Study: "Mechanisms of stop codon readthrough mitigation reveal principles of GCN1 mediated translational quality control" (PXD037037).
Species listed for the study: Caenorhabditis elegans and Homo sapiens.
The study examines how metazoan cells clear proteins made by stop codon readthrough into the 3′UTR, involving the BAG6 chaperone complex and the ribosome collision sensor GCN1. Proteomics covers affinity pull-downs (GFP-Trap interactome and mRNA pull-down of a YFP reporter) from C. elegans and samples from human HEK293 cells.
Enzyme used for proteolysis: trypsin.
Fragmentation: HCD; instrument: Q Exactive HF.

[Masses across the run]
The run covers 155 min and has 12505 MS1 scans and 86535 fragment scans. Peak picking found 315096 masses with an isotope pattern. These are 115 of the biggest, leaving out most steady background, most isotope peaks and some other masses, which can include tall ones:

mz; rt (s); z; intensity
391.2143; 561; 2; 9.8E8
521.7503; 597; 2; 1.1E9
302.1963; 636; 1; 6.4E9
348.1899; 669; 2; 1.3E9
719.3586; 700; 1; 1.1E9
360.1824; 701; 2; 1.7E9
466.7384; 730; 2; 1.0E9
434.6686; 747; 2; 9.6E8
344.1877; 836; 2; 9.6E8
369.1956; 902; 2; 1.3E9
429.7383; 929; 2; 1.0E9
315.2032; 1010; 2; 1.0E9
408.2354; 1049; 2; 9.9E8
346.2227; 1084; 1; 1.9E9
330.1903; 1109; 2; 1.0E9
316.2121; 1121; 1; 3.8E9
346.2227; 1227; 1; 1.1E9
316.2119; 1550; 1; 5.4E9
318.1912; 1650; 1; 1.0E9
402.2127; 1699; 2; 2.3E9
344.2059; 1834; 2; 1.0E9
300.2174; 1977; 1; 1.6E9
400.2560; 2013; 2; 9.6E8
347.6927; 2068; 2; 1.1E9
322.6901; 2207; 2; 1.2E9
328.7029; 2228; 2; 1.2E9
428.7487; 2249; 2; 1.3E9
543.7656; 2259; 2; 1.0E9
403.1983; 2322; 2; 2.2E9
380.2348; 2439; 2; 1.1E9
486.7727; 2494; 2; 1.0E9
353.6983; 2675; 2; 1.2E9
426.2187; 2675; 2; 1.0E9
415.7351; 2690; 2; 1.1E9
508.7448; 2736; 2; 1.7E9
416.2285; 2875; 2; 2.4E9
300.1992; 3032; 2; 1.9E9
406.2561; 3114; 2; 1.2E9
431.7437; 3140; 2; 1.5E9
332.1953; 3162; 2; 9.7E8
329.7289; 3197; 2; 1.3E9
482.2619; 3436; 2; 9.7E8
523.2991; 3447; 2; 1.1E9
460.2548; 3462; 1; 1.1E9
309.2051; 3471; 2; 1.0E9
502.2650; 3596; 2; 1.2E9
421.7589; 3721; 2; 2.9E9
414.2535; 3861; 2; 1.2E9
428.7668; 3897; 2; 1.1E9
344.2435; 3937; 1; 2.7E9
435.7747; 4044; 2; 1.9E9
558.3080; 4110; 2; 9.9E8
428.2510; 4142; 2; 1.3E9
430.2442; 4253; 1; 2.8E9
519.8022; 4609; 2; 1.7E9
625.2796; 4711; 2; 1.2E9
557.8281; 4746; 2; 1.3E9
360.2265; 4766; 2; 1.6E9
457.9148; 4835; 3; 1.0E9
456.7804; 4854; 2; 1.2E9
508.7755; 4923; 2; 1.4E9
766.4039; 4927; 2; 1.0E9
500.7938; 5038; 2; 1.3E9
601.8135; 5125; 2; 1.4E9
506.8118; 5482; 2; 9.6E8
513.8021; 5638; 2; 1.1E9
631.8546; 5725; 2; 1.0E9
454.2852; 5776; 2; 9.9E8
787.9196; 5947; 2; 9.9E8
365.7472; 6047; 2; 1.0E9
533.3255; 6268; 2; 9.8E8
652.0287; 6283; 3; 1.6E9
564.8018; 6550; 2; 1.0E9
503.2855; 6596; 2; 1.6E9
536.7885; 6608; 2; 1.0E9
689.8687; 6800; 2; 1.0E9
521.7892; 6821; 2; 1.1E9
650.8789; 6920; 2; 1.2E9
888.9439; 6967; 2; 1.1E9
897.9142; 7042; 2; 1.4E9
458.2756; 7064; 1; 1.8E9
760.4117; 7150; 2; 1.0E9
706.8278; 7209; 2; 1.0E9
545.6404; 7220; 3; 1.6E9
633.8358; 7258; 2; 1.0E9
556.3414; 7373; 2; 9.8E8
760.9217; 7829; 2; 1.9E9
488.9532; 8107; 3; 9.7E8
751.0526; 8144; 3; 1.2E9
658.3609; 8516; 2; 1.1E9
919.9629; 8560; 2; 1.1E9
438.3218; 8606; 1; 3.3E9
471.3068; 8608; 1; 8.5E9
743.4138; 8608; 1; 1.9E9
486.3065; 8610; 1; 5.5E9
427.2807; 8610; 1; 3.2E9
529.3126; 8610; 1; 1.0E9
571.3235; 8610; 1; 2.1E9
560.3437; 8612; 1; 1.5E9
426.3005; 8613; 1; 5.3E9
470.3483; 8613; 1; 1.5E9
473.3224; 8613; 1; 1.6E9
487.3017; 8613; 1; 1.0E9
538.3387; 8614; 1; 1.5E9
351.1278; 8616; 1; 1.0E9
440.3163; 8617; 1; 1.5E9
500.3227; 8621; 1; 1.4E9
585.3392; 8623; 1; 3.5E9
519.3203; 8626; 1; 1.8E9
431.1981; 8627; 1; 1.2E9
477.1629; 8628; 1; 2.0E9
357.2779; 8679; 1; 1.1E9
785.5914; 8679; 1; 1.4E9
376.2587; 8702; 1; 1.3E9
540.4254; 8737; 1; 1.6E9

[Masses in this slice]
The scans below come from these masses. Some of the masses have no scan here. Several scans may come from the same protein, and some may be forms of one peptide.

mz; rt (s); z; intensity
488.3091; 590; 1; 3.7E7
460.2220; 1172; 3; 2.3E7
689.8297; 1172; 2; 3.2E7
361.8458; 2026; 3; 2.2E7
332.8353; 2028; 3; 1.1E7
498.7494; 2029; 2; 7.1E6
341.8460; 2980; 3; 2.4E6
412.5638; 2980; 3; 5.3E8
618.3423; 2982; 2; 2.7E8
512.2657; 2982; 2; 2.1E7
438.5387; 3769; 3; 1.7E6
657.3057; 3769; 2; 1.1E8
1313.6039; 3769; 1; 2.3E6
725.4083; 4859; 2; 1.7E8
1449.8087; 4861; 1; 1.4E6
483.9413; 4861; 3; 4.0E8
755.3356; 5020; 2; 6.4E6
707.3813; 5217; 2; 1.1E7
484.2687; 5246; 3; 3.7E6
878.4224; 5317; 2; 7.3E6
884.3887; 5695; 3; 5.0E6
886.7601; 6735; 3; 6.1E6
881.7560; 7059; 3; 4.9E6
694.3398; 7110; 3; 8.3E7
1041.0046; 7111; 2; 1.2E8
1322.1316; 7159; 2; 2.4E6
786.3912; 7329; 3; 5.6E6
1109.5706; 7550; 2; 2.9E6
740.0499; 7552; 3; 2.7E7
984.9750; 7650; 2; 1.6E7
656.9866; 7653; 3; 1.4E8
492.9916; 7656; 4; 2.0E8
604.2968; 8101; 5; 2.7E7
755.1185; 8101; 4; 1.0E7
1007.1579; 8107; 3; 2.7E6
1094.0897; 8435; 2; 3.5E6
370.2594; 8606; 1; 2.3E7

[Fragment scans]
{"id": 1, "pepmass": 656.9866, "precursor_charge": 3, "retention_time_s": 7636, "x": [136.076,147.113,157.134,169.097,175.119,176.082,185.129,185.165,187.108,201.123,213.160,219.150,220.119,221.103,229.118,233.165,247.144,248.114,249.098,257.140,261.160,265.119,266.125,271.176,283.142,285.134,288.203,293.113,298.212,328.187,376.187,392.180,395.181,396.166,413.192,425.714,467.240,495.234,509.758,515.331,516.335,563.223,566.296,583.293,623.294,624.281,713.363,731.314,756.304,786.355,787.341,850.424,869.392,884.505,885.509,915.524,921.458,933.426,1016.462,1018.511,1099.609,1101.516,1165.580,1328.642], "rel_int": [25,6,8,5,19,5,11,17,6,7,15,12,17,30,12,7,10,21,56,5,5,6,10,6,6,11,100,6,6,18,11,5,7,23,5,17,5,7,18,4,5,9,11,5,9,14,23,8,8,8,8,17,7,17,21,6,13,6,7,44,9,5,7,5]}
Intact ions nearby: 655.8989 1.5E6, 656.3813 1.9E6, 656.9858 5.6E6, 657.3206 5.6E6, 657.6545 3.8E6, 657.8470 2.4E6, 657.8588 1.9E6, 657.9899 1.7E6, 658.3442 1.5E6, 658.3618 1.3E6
Interpretation: QHFVEYFPAHFYDLR - very strong
Source protein: ATP synthase subunit d, mitochondrial (atp-5, Q17763)
Peak labels:
175.119 → y1
288.203 → y2
566.296 → y4
713.363 → y5
850.424 → y6
425.714 → y6++
921.458 → y7
1018.511 → y8
509.758 → y8++
1165.580 → y9
583.293 → y9++
1328.642 → y10
266.125 → b2
413.192 → b3
271.176 → y2-NH3
248.114 → b2-H2O
249.098 → b2-NH3
395.181 → b3-H2O
396.166 → b3-NH3
495.234 → b4-NH3
623.294 → b5-H2O
624.281 → b5-NH3
786.355 → b6-H2O
787.341 → b6-NH3
933.426 → b7-H2O
1101.516 → b9-H2O
169.097 → internal PA
201.123 → internal VE-CO
219.150 → internal FV-CO
229.118 → internal VE
247.144 → internal FV
257.140 → internal HF-CO
265.119 → internal EY-CO
285.134 → internal HF
293.113 → internal EY
376.187 → internal FVE
392.180 → internal VEY
563.223 → internal HFYD
731.314 → internal PAHFYD
136.076 → imm(Y)

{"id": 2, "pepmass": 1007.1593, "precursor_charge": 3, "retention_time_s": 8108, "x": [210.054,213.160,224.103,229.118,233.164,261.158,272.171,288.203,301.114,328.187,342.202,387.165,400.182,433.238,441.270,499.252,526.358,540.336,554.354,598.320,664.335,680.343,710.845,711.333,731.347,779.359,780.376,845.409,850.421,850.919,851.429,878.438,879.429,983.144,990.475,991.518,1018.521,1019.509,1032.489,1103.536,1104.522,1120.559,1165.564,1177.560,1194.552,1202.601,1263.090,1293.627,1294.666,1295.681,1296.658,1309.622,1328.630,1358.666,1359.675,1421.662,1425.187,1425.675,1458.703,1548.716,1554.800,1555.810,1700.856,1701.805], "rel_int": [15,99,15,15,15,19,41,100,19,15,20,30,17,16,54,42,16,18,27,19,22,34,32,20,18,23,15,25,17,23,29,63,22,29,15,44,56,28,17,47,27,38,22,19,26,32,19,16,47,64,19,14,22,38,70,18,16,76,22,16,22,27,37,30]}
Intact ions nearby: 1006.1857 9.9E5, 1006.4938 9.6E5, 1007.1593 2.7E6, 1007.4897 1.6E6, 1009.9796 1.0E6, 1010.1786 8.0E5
Interpretation: APPVEHFDRQHFVEYFPAHFYDLR as its M+2 isotope - strong
Source protein: ATP synthase subunit d, mitochondrial (atp-5, Q17763)
Peak labels:
288.203 → y2
850.421 → y6
1018.521 → y8
1165.564 → y9
1328.630 → y10
1120.559 → y17++
1425.187 → y22++
1177.560 → b10
731.347 → b12++
845.409 → b14++
1032.489 → b9-NH3
851.429 → y6 13C

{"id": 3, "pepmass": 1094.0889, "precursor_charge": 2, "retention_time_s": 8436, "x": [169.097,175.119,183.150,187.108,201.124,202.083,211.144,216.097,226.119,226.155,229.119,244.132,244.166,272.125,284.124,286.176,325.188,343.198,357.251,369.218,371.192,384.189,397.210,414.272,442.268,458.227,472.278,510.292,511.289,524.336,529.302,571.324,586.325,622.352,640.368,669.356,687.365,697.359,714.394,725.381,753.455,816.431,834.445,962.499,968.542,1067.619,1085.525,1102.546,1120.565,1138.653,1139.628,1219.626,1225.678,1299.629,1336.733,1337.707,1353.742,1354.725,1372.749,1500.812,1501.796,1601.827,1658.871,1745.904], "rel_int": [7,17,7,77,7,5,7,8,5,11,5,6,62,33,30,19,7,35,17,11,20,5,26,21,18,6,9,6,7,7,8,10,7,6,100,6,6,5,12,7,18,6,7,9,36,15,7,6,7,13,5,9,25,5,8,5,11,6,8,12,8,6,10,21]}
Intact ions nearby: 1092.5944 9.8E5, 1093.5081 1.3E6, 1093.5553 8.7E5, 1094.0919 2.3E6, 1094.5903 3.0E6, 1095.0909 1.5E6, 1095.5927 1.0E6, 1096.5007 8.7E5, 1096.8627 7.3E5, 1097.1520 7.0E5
Interpretation: VK[+58.0055]GVSGTFQSAVSQLPADLPK - moderate
Source protein: ATP synthase subunit d, mitochondrial (atp-5, Q17763), if the peptide is right
Peak labels:
244.166 → y2
357.251 → y3
472.278 → y4
640.368 → y6
753.455 → y7
968.542 → y9
1067.619 → y10
1138.653 → y11
1225.678 → y12
1353.742 → y13
1500.812 → y14
1658.871 → y16
1745.904 → y17
286.176 → b2
343.198 → b3
442.268 → b4
529.302 → b5
586.325 → b6
687.365 → b7
834.445 → b8
962.499 → b9
1120.565 → b11
1219.626 → b12
226.155 → y2-H2O
622.352 → y6-H2O
1336.733 → y13-NH3
325.188 → b3-H2O
511.289 → b5-H2O
669.356 → b7-H2O
816.431 → b8-H2O
1102.546 → b11-H2O
414.272 → a4
169.097 → internal PA
183.150 → internal LP-CO
187.108 → internal VS
201.124 → internal DL-CO
211.144 → internal LP
216.097 → internal QS
229.119 → internal DL
244.132 → internal K[+58.0055]G
284.124 → internal PAD
397.210 → internal LPAD

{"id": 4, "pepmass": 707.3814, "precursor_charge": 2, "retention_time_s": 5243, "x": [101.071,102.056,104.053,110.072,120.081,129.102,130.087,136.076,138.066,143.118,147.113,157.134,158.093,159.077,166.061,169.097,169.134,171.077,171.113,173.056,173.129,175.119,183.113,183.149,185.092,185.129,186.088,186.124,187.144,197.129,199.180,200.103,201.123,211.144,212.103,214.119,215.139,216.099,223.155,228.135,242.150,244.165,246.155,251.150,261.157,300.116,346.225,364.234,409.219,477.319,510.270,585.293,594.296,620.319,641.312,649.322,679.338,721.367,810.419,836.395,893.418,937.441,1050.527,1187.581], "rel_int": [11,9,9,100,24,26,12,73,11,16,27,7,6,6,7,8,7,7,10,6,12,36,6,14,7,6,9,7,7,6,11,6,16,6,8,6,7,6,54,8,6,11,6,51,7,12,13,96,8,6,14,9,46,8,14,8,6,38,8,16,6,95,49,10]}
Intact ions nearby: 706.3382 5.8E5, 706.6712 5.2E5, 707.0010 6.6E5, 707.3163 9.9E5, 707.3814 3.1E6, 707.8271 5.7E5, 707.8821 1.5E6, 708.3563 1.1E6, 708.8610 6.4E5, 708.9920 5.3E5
Interpretation: LLHITDTGVGMTR - very strong
Source protein: Endoplasmin homolog (enpl-1, Q22235)
Peak labels:
175.119 → y1
620.319 → y6
721.367 → y7
836.395 → y8
937.441 → y9
1050.527 → y10
1187.581 → y11
594.296 → y11++
364.234 → b3
477.319 → b4
158.093 → y1-NH3
585.293 → y11-H2O++
346.225 → b3-H2O
199.180 → a2
159.077 → internal TG
187.144 → internal IT-CO
197.129 → internal IT-H2O
214.119 → internal GVG
215.139 → internal IT
223.155 → internal LH-CO
251.150 → internal LH
104.053 → imm(M)
110.072 → imm(H)

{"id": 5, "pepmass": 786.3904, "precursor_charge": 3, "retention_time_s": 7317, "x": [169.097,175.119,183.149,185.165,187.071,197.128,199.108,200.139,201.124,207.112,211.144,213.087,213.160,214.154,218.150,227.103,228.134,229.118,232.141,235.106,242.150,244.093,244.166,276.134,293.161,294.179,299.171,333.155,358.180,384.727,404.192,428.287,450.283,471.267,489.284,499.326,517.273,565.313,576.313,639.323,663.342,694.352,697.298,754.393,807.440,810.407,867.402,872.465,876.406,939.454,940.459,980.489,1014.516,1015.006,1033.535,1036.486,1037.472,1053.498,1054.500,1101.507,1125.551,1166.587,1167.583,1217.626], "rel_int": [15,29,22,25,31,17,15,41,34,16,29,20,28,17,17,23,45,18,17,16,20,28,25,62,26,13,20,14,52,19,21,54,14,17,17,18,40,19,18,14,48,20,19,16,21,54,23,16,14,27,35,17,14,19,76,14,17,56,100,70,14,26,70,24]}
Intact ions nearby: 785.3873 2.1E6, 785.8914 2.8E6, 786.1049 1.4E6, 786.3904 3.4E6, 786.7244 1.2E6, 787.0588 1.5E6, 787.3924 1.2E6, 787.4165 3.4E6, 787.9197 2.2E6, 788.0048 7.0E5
Interpretation: IPDPC[+57.0215]NIGLNETPEIENR[+0.9840]FK - weak / IPDPC[+57.0215]NIGLNETPEIEN[+0.9840]RFK - very weak
Source protein: ATP synthase subunit d, mitochondrial (atp-5, Q17763)
Peak labels, assuming the first:
294.179 → y2
565.313 → y4
694.352 → y5
807.440 → y6
1033.535 → y8
517.273 → y8++
211.144 → b2
697.298 → b6
867.402 → b8
980.489 → b9
183.149 → a2

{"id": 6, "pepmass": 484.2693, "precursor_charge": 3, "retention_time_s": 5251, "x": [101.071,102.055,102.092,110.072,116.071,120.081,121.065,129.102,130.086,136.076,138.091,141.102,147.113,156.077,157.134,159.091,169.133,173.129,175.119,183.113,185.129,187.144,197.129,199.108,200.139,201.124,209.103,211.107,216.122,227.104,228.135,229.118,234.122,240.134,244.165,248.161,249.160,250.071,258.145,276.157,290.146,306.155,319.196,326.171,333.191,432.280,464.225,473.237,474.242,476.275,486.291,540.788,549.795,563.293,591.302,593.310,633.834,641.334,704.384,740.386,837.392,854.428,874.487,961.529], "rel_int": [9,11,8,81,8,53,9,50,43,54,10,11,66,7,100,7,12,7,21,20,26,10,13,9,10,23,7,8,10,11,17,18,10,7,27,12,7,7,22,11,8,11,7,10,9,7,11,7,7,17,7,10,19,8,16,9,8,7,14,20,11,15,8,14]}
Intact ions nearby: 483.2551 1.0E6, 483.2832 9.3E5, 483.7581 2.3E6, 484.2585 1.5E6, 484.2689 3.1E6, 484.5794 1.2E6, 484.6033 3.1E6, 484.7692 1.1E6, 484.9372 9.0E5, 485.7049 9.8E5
Interpretation: ALPAHSAVLDSLQ[+0.9840]K - very strong
Source protein: ATP synthase subunit d, mitochondrial (atp-5, Q17763)
Peak labels:
147.113 → y1
276.157 → y2
476.275 → y4
591.302 → y5
704.384 → y6
874.487 → y8
961.529 → y9
549.795 → y10++
633.834 → y12++
185.129 → b2
129.102 → y1-H2O
130.086 → y1-NH3
258.145 → y2-H2O
540.788 → y10-H2O++
157.134 → a2
306.155 → internal PAH
464.225 → internal PAHSA
563.293 → internal PAHSAV
110.072 → imm(H)

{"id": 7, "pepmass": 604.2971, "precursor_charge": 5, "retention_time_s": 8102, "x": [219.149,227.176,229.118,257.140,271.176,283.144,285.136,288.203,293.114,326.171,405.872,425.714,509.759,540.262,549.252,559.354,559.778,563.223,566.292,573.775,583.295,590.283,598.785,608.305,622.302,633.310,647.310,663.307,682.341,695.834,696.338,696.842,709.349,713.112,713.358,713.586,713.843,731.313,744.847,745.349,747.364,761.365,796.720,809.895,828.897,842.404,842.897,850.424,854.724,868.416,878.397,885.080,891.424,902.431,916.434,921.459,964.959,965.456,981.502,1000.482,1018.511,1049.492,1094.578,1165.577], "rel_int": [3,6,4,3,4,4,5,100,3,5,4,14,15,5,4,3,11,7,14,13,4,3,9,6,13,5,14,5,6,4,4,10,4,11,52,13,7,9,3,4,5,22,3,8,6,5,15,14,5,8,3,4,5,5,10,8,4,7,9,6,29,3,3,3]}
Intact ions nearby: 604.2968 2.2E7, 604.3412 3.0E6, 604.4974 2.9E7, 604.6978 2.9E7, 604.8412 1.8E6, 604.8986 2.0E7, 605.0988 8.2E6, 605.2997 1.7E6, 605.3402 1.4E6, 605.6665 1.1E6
Against scan 1, the neutral mass is about 1048.51 Da heavier. Recurring here: that scan's y5, y6, y6++, y7, y8, y8++, y9 and y9++.
Interpretation: APPVEHFDRQHFVEYFPAHFYDLR - strong
Source protein: ATP synthase subunit d, mitochondrial (atp-5, Q17763)
Peak labels:
288.203 → y2
566.292 → y4
713.358 → y5
850.424 → y6
425.714 → y6++
921.459 → y7
1018.511 → y8
509.759 → y8++
1165.577 → y9
583.295 → y9++
747.364 → y17+++
885.080 → y20+++
1000.482 → b16++
271.176 → y2-NH3
696.338 → y5-NH3
229.118 → internal VE
257.140 → internal HF-CO
285.136 → internal HF
293.114 → internal EY
326.171 → internal PVE
563.223 → internal HFYD
731.313 → internal PAHFYD

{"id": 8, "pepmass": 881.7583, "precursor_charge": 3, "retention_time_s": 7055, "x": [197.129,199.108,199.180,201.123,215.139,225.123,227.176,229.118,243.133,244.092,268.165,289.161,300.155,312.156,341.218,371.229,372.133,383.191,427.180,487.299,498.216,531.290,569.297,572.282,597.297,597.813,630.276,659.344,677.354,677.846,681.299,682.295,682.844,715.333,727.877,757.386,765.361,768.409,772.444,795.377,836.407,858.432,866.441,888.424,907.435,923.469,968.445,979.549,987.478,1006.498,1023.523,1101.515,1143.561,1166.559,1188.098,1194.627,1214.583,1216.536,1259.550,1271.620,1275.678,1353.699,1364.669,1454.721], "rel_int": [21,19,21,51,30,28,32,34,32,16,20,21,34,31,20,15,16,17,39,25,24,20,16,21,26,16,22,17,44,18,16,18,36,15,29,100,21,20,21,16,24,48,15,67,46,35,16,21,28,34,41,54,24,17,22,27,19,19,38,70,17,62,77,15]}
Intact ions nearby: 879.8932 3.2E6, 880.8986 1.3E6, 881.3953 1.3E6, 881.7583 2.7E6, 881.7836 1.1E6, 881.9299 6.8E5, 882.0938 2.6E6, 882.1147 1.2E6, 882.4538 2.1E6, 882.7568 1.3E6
Interpretation: YQN[+0.9840]RIPDPC[+57.0215]NIGLNETPEIENR - weak / YQ[+0.9840]NRIPDPC[+57.0215]NIGLNETPEIENR - very weak
Source protein: ATP synthase subunit d, mitochondrial (atp-5, Q17763)
Peak labels, assuming the first:
289.161 → y2
531.290 → y4
757.386 → y6
858.432 → y7
987.478 → y8
1101.515 → y9
1214.583 → y10
1271.620 → y11
888.424 → b7
1259.550 → b10
630.276 → b10++
715.333 → b12++
968.445 → b8-NH3
372.133 → internal PC[+57.0215]N

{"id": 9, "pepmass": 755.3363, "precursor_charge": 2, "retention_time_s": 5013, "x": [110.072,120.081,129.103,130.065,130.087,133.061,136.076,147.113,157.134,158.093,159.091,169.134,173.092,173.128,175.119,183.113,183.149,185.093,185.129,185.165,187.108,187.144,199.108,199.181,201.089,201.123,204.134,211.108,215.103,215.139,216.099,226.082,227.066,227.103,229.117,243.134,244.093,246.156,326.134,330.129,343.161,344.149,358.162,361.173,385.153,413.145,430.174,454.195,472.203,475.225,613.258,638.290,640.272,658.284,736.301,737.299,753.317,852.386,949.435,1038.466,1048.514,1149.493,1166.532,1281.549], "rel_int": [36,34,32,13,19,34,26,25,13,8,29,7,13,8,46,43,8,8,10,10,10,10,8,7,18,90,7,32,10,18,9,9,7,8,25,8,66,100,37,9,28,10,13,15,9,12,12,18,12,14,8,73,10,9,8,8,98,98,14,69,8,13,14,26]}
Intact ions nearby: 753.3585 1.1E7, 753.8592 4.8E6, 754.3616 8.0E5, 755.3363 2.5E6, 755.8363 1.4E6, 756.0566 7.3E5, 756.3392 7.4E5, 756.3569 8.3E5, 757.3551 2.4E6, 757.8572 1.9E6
Interpretation: EVDQWVDYNN[+0.9840]AR - weak / EVDQWVDYN[+0.9840]NAR - weak
Source protein: ATP synthase subunit d, mitochondrial (atp-5, Q17763)
Peak labels, assuming the first:
175.119 → y1
246.156 → y2
475.225 → y4
638.290 → y5
753.317 → y6
852.386 → y7
1038.466 → y8
1166.532 → y9
1281.549 → y10
229.117 → b2
344.149 → b3
472.203 → b4
658.284 → b5
1149.493 → b9
158.093 → y1-NH3
211.108 → b2-H2O
326.134 → b3-H2O
454.195 → b4-H2O
640.272 → b5-H2O
201.123 → a2
187.108 → internal VD-CO
215.103 → internal VD
216.099 → internal DQ-CO
244.093 → internal DQ
343.161 → internal VDQ
430.174 → internal DQW
136.076 → imm(Y)
159.091 → imm(W)

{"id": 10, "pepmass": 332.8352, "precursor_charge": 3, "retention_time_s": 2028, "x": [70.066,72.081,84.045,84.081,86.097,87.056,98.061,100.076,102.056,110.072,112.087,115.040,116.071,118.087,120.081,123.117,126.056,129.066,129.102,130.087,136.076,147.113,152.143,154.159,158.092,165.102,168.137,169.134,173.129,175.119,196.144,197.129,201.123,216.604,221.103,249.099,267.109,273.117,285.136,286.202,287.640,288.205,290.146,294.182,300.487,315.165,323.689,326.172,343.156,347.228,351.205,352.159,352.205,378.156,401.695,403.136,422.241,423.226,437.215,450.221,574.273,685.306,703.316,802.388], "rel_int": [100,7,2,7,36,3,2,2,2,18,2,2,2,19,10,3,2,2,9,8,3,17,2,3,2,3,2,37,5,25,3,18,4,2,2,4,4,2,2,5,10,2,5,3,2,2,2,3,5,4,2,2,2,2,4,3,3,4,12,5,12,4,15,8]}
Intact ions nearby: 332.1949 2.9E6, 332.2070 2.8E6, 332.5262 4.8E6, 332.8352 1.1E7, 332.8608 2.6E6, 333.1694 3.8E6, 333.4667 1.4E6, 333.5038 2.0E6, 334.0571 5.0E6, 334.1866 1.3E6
Interpretation: PPVEHFDR - very strong
Source protein: ATP synthase subunit d, mitochondrial (atp-5, Q17763)
Peak labels:
175.119 → y1
290.146 → y2
437.215 → y3
574.273 → y4
287.640 → y4++
703.316 → y5
352.159 → y5++
802.388 → y6
401.695 → y6++
450.221 → y7++
294.182 → b3
423.226 → b4
158.092 → y1-NH3
273.117 → y2-NH3
685.306 → y5-H2O
343.156 → y5-H2O++
169.134 → internal PV-CO
197.129 → internal PV
249.099 → internal EH-H2O
267.109 → internal EH
285.136 → internal HF
326.172 → internal PVE
70.066 → imm(P)
72.081 → imm(V)
84.045 → imm(E-H2O)
102.056 → imm(E)
110.072 → imm(H)
112.087 → imm(R-NH3)
120.081 → imm(F)

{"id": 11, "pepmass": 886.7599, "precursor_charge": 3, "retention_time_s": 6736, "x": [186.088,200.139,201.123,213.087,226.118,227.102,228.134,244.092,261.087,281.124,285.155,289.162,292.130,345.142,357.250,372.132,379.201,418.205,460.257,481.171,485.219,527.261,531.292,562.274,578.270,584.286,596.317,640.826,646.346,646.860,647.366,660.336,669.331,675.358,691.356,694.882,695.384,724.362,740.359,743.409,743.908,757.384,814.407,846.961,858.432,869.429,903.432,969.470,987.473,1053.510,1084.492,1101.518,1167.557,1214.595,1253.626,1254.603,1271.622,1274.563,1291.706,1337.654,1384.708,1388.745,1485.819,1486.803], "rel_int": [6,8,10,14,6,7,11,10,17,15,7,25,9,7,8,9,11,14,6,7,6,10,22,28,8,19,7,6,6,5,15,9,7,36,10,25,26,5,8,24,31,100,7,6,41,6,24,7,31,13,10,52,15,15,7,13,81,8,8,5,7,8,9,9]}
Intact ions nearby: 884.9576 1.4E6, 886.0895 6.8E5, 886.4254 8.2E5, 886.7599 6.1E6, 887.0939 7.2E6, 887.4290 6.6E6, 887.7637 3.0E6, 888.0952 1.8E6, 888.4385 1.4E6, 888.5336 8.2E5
Interpretation: YQNRIP[+15.9949]DPC[+57.0215]NIGLNETPEIENR - moderate
Source protein: ATP synthase subunit d, mitochondrial (atp-5, Q17763), if the peptide is right
Peak labels:
289.162 → y2
418.205 → y3
531.292 → y4
660.336 → y5
757.384 → y6
858.432 → y7
987.473 → y8
1101.518 → y9
1214.595 → y10
1271.622 → y11
1384.708 → y12
292.130 → b2
562.274 → b4
675.358 → b5
903.432 → b7
1274.563 → b10
740.359 → y6-NH3
969.470 → y8-H2O
1084.492 → y9-NH3
1254.603 → y11-NH3
647.366 → a5
200.139 → internal NI-CO
213.087 → internal DP
227.102 → internal PE
228.134 → internal NI
244.092 → internal NE
285.155 → internal NIG
345.142 → internal NET
372.132 → internal PC[+57.0215]N
485.219 → internal PC[+57.0215]NI

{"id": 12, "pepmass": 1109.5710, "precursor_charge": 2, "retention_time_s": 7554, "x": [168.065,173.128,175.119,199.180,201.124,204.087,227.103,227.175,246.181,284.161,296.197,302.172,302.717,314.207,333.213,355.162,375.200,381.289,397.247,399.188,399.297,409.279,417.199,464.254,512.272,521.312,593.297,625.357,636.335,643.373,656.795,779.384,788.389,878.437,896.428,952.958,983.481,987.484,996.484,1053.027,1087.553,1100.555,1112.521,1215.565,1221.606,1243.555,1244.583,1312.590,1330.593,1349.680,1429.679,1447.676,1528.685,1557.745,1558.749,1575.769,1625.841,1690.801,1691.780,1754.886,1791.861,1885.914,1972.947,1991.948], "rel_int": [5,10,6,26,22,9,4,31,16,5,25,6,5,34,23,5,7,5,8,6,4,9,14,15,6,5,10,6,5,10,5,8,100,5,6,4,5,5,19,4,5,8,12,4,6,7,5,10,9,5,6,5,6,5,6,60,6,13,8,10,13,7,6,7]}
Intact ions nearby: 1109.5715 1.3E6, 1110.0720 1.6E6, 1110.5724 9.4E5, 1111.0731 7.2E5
Interpretation: LLSLTDPEQLRETEEMSVK - very strong
Source protein: Endoplasmin homolog (enpl-1, Q22235)
Peak labels:
246.181 → y2
333.213 → y3
464.254 → y4
593.297 → y5
1221.606 → y10
1349.680 → y11
1575.769 → y13
788.389 → y13++
1690.801 → y14
1791.861 → y15
896.428 → y15++
952.958 → y16++
1991.948 → y17
996.484 → y17++
1053.027 → y18++
227.175 → b2
314.207 → b3
643.373 → b6
1625.841 → b14
1754.886 → b15
1885.914 → b16
1972.947 → b17
1557.745 → y13-H2O
1558.749 → y13-NH3
779.384 → y13-H2O++
987.484 → y17-H2O++
296.197 → b3-H2O
409.279 → b4-H2O
625.357 → b6-H2O
199.180 → a2
1100.555 → precursor-H2O++
173.128 → internal LS-CO
201.124 → internal LS
227.103 → internal PE
284.161 → internal SLT-H2O
302.172 → internal SLT
355.162 → internal PEQ
417.199 → internal SLTD

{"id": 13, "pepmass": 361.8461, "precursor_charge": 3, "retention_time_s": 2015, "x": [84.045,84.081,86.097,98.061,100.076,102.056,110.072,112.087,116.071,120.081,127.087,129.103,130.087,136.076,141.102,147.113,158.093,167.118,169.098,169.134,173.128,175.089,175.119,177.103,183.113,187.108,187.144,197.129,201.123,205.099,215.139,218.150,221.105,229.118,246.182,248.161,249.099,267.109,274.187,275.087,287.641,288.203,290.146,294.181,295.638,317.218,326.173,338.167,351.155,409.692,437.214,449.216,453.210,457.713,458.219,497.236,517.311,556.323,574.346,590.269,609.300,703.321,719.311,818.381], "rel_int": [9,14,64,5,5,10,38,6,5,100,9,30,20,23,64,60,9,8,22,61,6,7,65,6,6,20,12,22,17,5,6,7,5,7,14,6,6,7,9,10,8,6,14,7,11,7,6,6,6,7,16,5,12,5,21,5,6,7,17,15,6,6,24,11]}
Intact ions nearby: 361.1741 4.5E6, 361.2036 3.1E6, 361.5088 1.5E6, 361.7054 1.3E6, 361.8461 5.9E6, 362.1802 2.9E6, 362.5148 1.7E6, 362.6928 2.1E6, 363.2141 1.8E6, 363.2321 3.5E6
Compared with scan 10, the neutral mass is about 87.03 Da heavier. The peaks in common include that scan's y1, y2 and y3.
Interpretation: APPVEH[+15.9949]FDR - moderate
Source protein: ATP synthase subunit d, mitochondrial (atp-5, Q17763), if the peptide is right
Peak labels:
175.119 → y1
290.146 → y2
437.214 → y3
590.269 → y4
295.638 → y4++
719.311 → y5
818.381 → y6
409.692 → y6++
458.219 → y7++
338.167 → y8+++
169.098 → b2
158.093 → y1-NH3
351.155 → y5-H2O++
449.216 → y7-H2O++
141.102 → a2
169.134 → internal PV-CO
197.129 → internal PV
201.123 → internal VE-CO
229.118 → internal VE
294.181 → internal PPV
326.173 → internal PVE
84.045 → imm(E-H2O)
102.056 → imm(E)
110.072 → imm(H)
112.087 → imm(R-NH3)
120.081 → imm(F)

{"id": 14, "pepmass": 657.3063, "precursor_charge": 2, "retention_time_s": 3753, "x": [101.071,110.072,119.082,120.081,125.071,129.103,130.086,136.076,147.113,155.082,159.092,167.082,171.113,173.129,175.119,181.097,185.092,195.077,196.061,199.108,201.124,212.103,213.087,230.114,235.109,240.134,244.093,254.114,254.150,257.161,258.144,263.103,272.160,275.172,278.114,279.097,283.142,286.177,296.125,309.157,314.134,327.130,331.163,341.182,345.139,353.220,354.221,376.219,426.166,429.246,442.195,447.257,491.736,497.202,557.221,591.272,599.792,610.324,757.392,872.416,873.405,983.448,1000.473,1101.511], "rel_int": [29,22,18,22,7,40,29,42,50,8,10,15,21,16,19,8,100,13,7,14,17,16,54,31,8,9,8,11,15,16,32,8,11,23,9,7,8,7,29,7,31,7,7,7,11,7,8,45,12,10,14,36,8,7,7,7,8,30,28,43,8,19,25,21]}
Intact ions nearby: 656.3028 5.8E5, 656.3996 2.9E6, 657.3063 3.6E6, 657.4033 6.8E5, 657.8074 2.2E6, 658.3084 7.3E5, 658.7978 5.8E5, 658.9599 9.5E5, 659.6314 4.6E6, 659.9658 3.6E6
Interpretation: DPTQDFYATQK - very strong
Source protein: Endoplasmin homolog (enpl-1, Q22235)
Peak labels:
147.113 → y1
275.172 → y2
376.219 → y3
447.257 → y4
610.324 → y5
757.392 → y6
872.416 → y7
1000.473 → y8
599.792 → y10++
213.087 → b2
314.134 → b3
442.195 → b4
557.221 → b5
129.103 → y1-H2O
130.086 → y1-NH3
257.161 → y2-H2O
258.144 → y2-NH3
429.246 → y4-H2O
983.448 → y8-NH3
491.736 → y8-H2O++
591.272 → y10-NH3++
195.077 → b2-H2O
296.125 → b3-H2O
185.092 → a2
171.113 → internal PT-CO
181.097 → internal PT-H2O
199.108 → internal PT
212.103 → internal TQ-H2O
230.114 → internal TQ
235.109 → internal YA
244.093 → internal QD
263.103 → internal DF
327.130 → internal TQD-H2O
345.139 → internal TQD
426.166 → internal DFY
497.202 → internal DFYA
101.071 → imm(Q)
120.081 → imm(F)
136.076 → imm(Y)

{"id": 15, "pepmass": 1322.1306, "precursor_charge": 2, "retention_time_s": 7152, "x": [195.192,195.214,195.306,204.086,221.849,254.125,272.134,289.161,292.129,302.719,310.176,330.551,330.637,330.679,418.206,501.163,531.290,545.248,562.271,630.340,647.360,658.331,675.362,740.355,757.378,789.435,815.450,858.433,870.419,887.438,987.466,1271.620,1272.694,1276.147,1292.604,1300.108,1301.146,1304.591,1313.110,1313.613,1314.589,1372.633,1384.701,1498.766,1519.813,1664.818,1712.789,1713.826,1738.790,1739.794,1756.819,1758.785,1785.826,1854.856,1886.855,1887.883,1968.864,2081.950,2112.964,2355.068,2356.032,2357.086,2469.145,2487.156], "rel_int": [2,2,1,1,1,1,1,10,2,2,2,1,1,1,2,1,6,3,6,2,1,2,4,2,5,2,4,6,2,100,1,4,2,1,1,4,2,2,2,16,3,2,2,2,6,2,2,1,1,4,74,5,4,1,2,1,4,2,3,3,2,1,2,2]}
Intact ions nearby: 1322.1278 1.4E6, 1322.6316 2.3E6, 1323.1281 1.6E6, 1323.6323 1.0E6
Interpretation: YQNRIPDPC[+57.0215]N[+0.9840]IGLNETPEIENR - moderate
Source protein: ATP synthase subunit d, mitochondrial (atp-5, Q17763), if the peptide is right
Peak labels:
289.161 → y2
418.206 → y3
531.290 → y4
757.378 → y6
858.433 → y7
987.466 → y8
1271.620 → y11
1384.701 → y12
1756.819 → y15
1968.864 → y17
2081.950 → y18
292.129 → b2
562.271 → b4
675.362 → b5
887.438 → b7
1372.633 → b11
1785.826 → b15
1886.855 → b16
2112.964 → b18
2355.068 → b20
2469.145 → b21
272.134 → y2-NH3
740.355 → y6-NH3
1738.790 → y15-H2O
1739.794 → y15-NH3
545.248 → b4-NH3
658.331 → b5-NH3
870.419 → b7-NH3
647.360 → a5
1313.110 → precursor-H2O++
1313.613 → precursor-NH3++

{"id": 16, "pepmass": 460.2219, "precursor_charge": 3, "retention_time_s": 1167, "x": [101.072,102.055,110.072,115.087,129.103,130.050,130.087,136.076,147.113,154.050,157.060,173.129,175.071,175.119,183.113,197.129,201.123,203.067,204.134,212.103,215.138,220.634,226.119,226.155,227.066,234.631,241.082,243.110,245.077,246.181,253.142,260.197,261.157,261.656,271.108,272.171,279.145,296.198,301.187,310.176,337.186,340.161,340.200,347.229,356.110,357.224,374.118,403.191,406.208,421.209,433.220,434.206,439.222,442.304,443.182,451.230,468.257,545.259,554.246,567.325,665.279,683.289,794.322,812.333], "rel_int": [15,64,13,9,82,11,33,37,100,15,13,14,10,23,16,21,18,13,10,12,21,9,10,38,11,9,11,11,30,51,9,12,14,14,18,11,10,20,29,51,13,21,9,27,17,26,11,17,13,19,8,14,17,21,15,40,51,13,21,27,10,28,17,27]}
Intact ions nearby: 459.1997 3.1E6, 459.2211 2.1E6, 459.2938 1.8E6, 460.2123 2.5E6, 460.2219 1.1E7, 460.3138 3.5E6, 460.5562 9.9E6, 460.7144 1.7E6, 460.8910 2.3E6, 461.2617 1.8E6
Interpretation: KPNQVEEDEYK - very strong
Source protein: Endoplasmin homolog (enpl-1, Q22235)
Peak labels:
147.113 → y1
310.176 → y2
439.222 → y3
554.246 → y4
683.289 → y5
812.333 → y6
226.155 → b2
340.200 → b3
468.257 → b4
234.631 → b4++
567.325 → b5
129.103 → y1-H2O
130.087 → y1-NH3
421.209 → y3-H2O
665.279 → y5-H2O
794.322 → y6-H2O
451.230 → b4-NH3
226.119 → b4-NH3++
340.161 → internal PNQ
356.110 → internal EED-H2O
374.118 → internal EED
101.072 → imm(Q)
102.055 → imm(E)
136.076 → imm(Y)

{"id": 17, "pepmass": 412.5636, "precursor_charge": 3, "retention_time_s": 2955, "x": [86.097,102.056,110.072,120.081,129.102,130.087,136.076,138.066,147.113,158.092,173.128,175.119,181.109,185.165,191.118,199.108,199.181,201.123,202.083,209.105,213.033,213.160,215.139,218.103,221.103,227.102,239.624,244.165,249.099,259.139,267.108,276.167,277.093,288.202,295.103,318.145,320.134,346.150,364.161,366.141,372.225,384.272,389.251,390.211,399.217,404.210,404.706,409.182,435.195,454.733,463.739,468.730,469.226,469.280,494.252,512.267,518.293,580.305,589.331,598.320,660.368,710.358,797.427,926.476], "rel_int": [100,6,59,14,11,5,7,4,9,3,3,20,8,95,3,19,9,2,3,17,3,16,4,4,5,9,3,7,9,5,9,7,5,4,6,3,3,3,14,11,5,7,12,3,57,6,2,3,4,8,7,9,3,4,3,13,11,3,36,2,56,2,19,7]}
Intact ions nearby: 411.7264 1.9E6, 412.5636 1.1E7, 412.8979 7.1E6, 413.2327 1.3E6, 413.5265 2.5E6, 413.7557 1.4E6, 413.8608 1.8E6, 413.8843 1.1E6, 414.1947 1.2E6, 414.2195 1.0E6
Interpretation: LVPEHAAELTR - very strong
Source protein: ATP synthase subunit d, mitochondrial (atp-5, Q17763)
Peak labels:
175.119 → y1
276.167 → y2
389.251 → y3
518.293 → y4
589.331 → y5
660.368 → y6
797.427 → y7
399.217 → y7++
926.476 → y8
463.739 → y8++
512.267 → y9++
213.160 → b2
158.092 → y1-NH3
259.139 → y2-NH3
372.225 → y3-NH3
390.211 → y7-H2O++
454.733 → y8-H2O++
185.165 → a2
181.109 → internal HA-CO
199.108 → internal PE-CO
209.105 → internal HA
215.139 → internal LT
227.102 → internal PE
249.099 → internal EH-H2O
267.108 → internal EH
346.150 → internal PEH-H2O
364.161 → internal PEH
409.182 → internal EHAA
86.097 → imm(L/I)
102.056 → imm(E)
110.072 → imm(H)

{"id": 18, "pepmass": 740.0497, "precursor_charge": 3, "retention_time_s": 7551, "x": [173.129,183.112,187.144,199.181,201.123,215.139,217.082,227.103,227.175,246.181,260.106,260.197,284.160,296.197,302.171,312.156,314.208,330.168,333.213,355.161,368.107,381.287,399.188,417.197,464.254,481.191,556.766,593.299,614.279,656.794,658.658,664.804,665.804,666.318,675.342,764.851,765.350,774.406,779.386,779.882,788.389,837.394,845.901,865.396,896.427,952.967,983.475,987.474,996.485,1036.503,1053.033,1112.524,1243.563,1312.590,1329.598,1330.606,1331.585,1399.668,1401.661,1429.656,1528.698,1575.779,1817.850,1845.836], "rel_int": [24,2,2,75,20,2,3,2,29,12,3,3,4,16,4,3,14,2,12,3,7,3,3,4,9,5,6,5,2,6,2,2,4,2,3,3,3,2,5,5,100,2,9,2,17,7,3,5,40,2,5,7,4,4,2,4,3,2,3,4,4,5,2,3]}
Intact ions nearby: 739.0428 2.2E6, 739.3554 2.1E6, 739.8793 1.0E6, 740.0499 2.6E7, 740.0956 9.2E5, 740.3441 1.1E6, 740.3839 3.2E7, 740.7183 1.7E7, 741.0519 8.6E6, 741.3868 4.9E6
Same neutral mass as scan 12, at another charge and at about the same time. The peaks in common include that scan's y4, y5, y13, y13++, y15++, y16++, y17++ and y18++.
Interpretation: LLSLTDPEQLRETEEMSVK - very strong
Source protein: Endoplasmin homolog (enpl-1, Q22235)
Peak labels:
246.181 → y2
333.213 → y3
464.254 → y4
593.299 → y5
675.342 → y11++
1575.779 → y13
788.389 → y13++
845.901 → y14++
896.427 → y15++
952.967 → y16++
996.485 → y17++
1053.033 → y18++
227.175 → b2
314.208 → b3
779.386 → y13-H2O++
779.882 → y13-NH3++
837.394 → y14-NH3++
987.474 → y17-H2O++
296.197 → b3-H2O
199.181 → a2
173.129 → internal LS-CO
183.112 → internal LS-H2O
187.144 → internal LT-CO
201.123 → internal LS
215.139 → internal LT
217.082 → internal TD
227.103 → internal PE
284.160 → internal SLT-H2O
302.171 → internal SLT
312.156 → internal LTD-H2O
330.168 → internal LTD
355.161 → internal PEQ
417.197 → internal SLTD

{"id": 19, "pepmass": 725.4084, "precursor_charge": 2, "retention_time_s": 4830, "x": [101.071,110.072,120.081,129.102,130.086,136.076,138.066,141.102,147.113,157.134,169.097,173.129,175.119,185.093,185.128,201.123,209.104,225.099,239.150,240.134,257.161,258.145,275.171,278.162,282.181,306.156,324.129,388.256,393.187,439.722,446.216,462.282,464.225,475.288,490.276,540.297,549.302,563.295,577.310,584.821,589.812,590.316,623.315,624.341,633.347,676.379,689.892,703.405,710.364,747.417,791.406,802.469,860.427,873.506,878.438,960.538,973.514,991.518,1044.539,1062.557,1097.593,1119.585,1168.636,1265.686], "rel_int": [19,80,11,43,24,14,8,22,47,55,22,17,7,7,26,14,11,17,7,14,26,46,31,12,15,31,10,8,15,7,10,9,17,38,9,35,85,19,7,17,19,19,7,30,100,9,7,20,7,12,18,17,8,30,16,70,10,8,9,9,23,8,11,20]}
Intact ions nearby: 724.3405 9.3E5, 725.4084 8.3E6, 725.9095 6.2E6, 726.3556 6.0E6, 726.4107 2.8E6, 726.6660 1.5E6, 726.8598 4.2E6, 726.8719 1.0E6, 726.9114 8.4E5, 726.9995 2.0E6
Compared with scan 6, the neutral mass is about 0.98 Da lighter. The peaks in common include that scan's b2 and y1. Moved by the same mass: that scan's y2 to 275.171, y4 to 475.288, y5 to 590.316, y6 to 703.405, y8 to 873.506.
Interpretation: ALPAHSAVLDSLQK - very strong
Source protein: ATP synthase subunit d, mitochondrial (atp-5, Q17763)
Peak labels:
147.113 → y1
275.171 → y2
388.256 → y3
475.288 → y4
590.316 → y5
703.405 → y6
802.469 → y7
873.506 → y8
960.538 → y9
1097.593 → y10
549.302 → y10++
1168.636 → y11
584.821 → y11++
1265.686 → y12
633.347 → y12++
689.892 → y13++
185.128 → b2
282.181 → b3
490.276 → b5
577.310 → b6
747.417 → b8
1062.557 → b11
129.102 → y1-H2O
130.086 → y1-NH3
257.161 → y2-H2O
258.145 → y2-NH3
540.297 → y10-H2O++
624.341 → y12-H2O++
1044.539 → b11-H2O
157.134 → a2
462.282 → a5
141.102 → internal PA-CO
169.097 → internal PA
173.129 → internal SL-CO
201.123 → internal SL
209.104 → internal AH
225.099 → internal HS
306.156 → internal PAH
393.187 → internal PAHS
464.225 → internal PAHSA
563.295 → internal PAHSAV
101.071 → imm(Q)
110.072 → imm(H)

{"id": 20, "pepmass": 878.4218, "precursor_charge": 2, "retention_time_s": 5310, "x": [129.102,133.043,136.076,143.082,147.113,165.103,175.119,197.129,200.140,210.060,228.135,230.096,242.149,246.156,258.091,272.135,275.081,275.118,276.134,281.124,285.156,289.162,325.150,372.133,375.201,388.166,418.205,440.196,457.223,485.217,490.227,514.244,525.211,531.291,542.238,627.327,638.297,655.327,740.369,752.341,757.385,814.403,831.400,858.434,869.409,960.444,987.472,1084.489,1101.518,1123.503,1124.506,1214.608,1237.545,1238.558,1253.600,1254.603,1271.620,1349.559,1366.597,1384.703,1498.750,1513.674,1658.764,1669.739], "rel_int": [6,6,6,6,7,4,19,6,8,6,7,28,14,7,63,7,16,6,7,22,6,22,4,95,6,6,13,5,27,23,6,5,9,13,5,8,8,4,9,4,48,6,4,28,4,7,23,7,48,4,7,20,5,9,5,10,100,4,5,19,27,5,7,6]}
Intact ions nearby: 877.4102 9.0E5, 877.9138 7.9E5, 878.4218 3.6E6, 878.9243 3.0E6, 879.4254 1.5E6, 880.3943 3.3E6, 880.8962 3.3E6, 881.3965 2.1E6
Interpretation: PC[+57.0215]NIGLNETPEIENR - very strong
Source protein: ATP synthase subunit d, mitochondrial (atp-5, Q17763)
Peak labels:
175.119 → y1
289.162 → y2
418.205 → y3
531.291 → y4
757.385 → y6
858.434 → y7
987.472 → y8
1101.518 → y9
1214.608 → y10
1271.620 → y11
1384.703 → y12
1498.750 → y13
1658.764 → y14
258.091 → b2
372.133 → b3
485.217 → b4
542.238 → b5
655.327 → b6
272.135 → y2-NH3
1084.489 → y9-NH3
1253.600 → y11-H2O
1254.603 → y11-NH3
525.211 → b5-NH3
638.297 → b6-NH3
752.341 → b7-NH3
230.096 → a2
457.223 → a4
514.244 → a5
627.327 → a6
869.409 → precursor-H2O++
200.140 → internal NI-CO
228.135 → internal NI
275.081 → internal C[+57.0215]N
285.156 → internal NIG
388.166 → internal C[+57.0215]NI
133.043 → imm(C(cam))

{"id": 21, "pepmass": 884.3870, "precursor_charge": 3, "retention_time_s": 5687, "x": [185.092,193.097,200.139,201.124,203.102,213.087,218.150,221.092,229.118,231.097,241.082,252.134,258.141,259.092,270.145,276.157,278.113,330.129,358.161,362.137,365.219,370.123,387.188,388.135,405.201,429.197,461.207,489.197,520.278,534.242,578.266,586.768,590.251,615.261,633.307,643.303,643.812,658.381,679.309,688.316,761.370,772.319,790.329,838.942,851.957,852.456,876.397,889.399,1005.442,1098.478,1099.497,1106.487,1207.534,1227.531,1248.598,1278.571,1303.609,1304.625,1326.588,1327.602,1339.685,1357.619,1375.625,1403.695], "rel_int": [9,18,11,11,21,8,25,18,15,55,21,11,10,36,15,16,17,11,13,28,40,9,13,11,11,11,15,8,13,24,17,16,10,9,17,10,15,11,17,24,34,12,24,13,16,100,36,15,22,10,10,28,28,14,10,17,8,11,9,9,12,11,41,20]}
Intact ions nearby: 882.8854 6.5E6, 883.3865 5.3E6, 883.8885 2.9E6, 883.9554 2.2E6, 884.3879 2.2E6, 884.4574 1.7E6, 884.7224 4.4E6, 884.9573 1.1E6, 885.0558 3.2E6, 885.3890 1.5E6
Interpretation: TEMVEEAVEEEPATTEDGAVEEEK - very strong
Source protein: Endoplasmin homolog (enpl-1, Q22235)
Peak labels:
276.157 → y2
405.201 → y3
203.102 → y3++
534.242 → y4
633.307 → y5
761.370 → y7
876.397 → y8
1005.442 → y9
1106.487 → y10
1207.534 → y11
1278.571 → y12
1375.625 → y13
688.316 → y13++
231.097 → b2
362.137 → b3
461.207 → b4
590.251 → b5
790.329 → b7
889.399 → b8
387.188 → y3-H2O
1357.619 → y13-H2O
679.309 → y13-H2O++
213.087 → b2-H2O
772.319 → b7-H2O
201.124 → internal VE-CO
229.118 → internal VE
241.082 → internal EE-H2O
252.134 → internal PAT-H2O
259.092 → internal EE
270.145 → internal PAT
330.129 → internal EEA
358.161 → internal VEE
370.123 → internal EEE-H2O
388.135 → internal EEE
429.197 → internal VEEA
615.261 → internal PATTED

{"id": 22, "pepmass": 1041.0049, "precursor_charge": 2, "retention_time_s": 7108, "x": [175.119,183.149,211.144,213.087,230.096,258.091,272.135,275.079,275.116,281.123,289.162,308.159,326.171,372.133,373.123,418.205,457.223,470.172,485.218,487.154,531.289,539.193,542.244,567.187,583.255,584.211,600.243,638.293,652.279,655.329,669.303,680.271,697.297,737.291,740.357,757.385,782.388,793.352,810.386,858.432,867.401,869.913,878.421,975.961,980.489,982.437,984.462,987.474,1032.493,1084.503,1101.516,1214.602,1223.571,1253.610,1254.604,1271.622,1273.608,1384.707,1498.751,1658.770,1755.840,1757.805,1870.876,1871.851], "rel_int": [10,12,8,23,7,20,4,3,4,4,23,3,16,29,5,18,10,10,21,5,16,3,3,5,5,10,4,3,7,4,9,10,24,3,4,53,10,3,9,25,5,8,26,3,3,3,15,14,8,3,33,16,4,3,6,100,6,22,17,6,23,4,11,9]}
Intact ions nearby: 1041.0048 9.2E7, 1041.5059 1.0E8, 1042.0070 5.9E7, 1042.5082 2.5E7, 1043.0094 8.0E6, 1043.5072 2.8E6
Compared with scan 20, the neutral mass is about 325.17 Da heavier. Recurring here: scan 20's y7, y8, y9, y10, y11, y12, y13 and y14. Moved by the same mass: that scan's b2 to 583.255 (b5 here), b3 to 697.297 (b6 here), b4 to 810.386 (b7 here), b5 to 867.401 (b8 here), b6 to 980.489 (b9 here).
Interpretation: IPDPC[+57.0215]NIGLNETPEIENR - very strong
Source protein: ATP synthase subunit d, mitochondrial (atp-5, Q17763)
Peak labels:
175.119 → y1
289.162 → y2
418.205 → y3
531.289 → y4
757.385 → y6
858.432 → y7
987.474 → y8
1101.516 → y9
1214.602 → y10
1271.622 → y11
1384.707 → y12
1498.751 → y13
1658.770 → y14
1755.840 → y15
878.421 → y15++
1870.876 → y16
984.462 → y17++
211.144 → b2
326.171 → b3
583.255 → b5
697.297 → b6
810.386 → b7
867.401 → b8
980.489 → b9
1223.571 → b11
272.135 → y2-NH3
740.357 → y6-NH3
1253.610 → y11-H2O
1254.604 → y11-NH3
869.913 → y15-NH3++
308.159 → b3-H2O
680.271 → b6-NH3
793.352 → b7-NH3
183.149 → a2
669.303 → a6
782.388 → a7
1032.493 → precursor-NH3++
213.087 → internal PD
230.096 → internal PC[+57.0215]-CO
258.091 → internal PC[+57.0215]
275.079 → internal C[+57.0215]N
372.133 → internal PC[+57.0215]N
470.172 → internal PDPC[+57.0215]
485.218 → internal PC[+57.0215]NI
584.211 → internal PDPC[+57.0215]N

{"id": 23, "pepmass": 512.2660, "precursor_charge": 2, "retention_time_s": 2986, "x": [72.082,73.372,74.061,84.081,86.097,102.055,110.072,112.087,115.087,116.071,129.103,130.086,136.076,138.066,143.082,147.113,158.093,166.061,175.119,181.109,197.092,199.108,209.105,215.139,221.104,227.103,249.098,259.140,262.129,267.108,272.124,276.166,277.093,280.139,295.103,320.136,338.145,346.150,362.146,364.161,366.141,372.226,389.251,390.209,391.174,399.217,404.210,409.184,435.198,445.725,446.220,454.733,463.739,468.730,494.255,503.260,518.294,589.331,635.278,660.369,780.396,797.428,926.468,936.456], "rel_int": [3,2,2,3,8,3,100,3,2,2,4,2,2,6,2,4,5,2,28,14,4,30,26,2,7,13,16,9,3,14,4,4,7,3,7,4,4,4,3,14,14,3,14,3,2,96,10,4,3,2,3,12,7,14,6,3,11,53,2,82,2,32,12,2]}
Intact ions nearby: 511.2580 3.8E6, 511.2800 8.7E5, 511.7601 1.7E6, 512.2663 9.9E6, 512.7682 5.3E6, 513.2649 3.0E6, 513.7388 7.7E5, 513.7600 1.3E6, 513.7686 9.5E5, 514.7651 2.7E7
Compared with scan 17, the neutral mass is about 212.15 Da lighter. Shared peaks include scan 17's y3, y4, y5, y6, y7, y7++, y8 and y8++.
Interpretation: PEHAAELTR - very strong
Source protein: ATP synthase subunit d, mitochondrial (atp-5, Q17763)
Peak labels:
175.119 → y1
276.166 → y2
389.251 → y3
518.294 → y4
589.331 → y5
660.369 → y6
797.428 → y7
399.217 → y7++
926.468 → y8
463.739 → y8++
227.103 → b2
364.161 → b3
435.198 → b4
635.278 → b6
158.093 → y1-NH3
259.140 → y2-NH3
372.226 → y3-NH3
780.396 → y7-NH3
390.209 → y7-H2O++
454.733 → y8-H2O++
346.150 → b3-H2O
199.108 → a2
503.260 → precursor-H2O++
115.087 → internal AA-CO
143.082 → internal AA
181.109 → internal HA-CO
209.105 → internal HA
215.139 → internal LT
249.098 → internal EH-H2O
267.108 → internal EH
272.124 → internal AAE
280.139 → internal HAA
320.136 → internal EHA-H2O
338.145 → internal EHA
409.184 → internal EHAA
74.061 → imm(T)
86.097 → imm(L/I)
102.055 → imm(E)
110.072 → imm(H)
112.087 → imm(R-NH3)

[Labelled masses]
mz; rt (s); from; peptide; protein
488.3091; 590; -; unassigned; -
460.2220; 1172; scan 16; KPNQVEEDEYK; enpl-1
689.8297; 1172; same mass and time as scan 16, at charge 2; KPNQVEEDEYK; enpl-1
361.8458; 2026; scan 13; APPVEH[+15.9949]FDR (uncertain); atp-5, if the peptide is right
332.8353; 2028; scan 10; PPVEHFDR; atp-5
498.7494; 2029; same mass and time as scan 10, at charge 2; PPVEHFDR; atp-5
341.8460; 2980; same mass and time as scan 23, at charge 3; PEHAAELTR; atp-5
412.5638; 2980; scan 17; LVPEHAAELTR; atp-5
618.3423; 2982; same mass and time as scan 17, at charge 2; LVPEHAAELTR; atp-5
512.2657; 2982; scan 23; PEHAAELTR; atp-5
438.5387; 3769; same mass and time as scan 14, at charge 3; DPTQDFYATQK; enpl-1
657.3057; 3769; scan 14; DPTQDFYATQK; enpl-1
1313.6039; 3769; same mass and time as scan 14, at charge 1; DPTQDFYATQK; enpl-1
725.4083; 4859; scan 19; ALPAHSAVLDSLQK; atp-5
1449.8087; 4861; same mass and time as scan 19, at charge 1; ALPAHSAVLDSLQK; atp-5
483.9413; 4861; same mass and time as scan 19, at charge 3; ALPAHSAVLDSLQK; atp-5
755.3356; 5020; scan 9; EVDQWVDYNN[+0.9840]AR (site uncertain); atp-5
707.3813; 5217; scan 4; LLHITDTGVGMTR; enpl-1
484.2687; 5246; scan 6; ALPAHSAVLDSLQ[+0.9840]K; atp-5
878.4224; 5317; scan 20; PC[+57.0215]NIGLNETPEIENR; atp-5
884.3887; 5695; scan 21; TEMVEEAVEEEPATTEDGAVEEEK; enpl-1
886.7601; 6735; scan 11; YQNRIP[+15.9949]DPC[+57.0215]NIGLNETPEIENR (uncertain); atp-5, if the peptide is right
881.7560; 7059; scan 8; YQN[+0.9840]RIPDPC[+57.0215]NIGLNETPEIENR (site uncertain); atp-5
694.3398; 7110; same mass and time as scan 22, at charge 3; IPDPC[+57.0215]NIGLNETPEIENR; atp-5
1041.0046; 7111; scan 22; IPDPC[+57.0215]NIGLNETPEIENR; atp-5
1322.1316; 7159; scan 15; YQNRIPDPC[+57.0215]N[+0.9840]IGLNETPEIENR (uncertain); atp-5, if the peptide is right
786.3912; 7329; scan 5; IPDPC[+57.0215]NIGLNETPEIENR[+0.9840]FK (site uncertain); atp-5
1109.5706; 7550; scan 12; LLSLTDPEQLRETEEMSVK; enpl-1
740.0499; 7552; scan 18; LLSLTDPEQLRETEEMSVK; enpl-1
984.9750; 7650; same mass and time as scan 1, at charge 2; QHFVEYFPAHFYDLR; atp-5
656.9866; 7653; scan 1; QHFVEYFPAHFYDLR; atp-5
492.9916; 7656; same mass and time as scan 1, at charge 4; QHFVEYFPAHFYDLR; atp-5
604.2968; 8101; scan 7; APPVEHFDRQHFVEYFPAHFYDLR; atp-5
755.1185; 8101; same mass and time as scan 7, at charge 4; APPVEHFDRQHFVEYFPAHFYDLR; atp-5
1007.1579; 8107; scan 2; APPVEHFDRQHFVEYFPAHFYDLR as its M+2 isotope; atp-5
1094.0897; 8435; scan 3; VK[+58.0055]GVSGTFQSAVSQLPADLPK (uncertain); atp-5, if the peptide is right
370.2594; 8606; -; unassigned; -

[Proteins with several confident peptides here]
- Scans 1, 2, 5, 6, 7, 8, 9, 10, 17, 19, 20, 22 and 23: 11 peptides of ATP synthase subunit d, mitochondrial (atp-5, Q17763). These scans cover residues 22-32, 62-75, 94-105 and 130-177 of its 191 residues. Scans 3, 11, 13 and 15 may belong here too.
- Scans 4, 12, 14, 16, 18 and 21: 5 peptides of Endoplasmin homolog (enpl-1, Q22235). These scans cover residues 105-123, 132-144, 274-297, 325-335 and 649-659 of its 760 residues.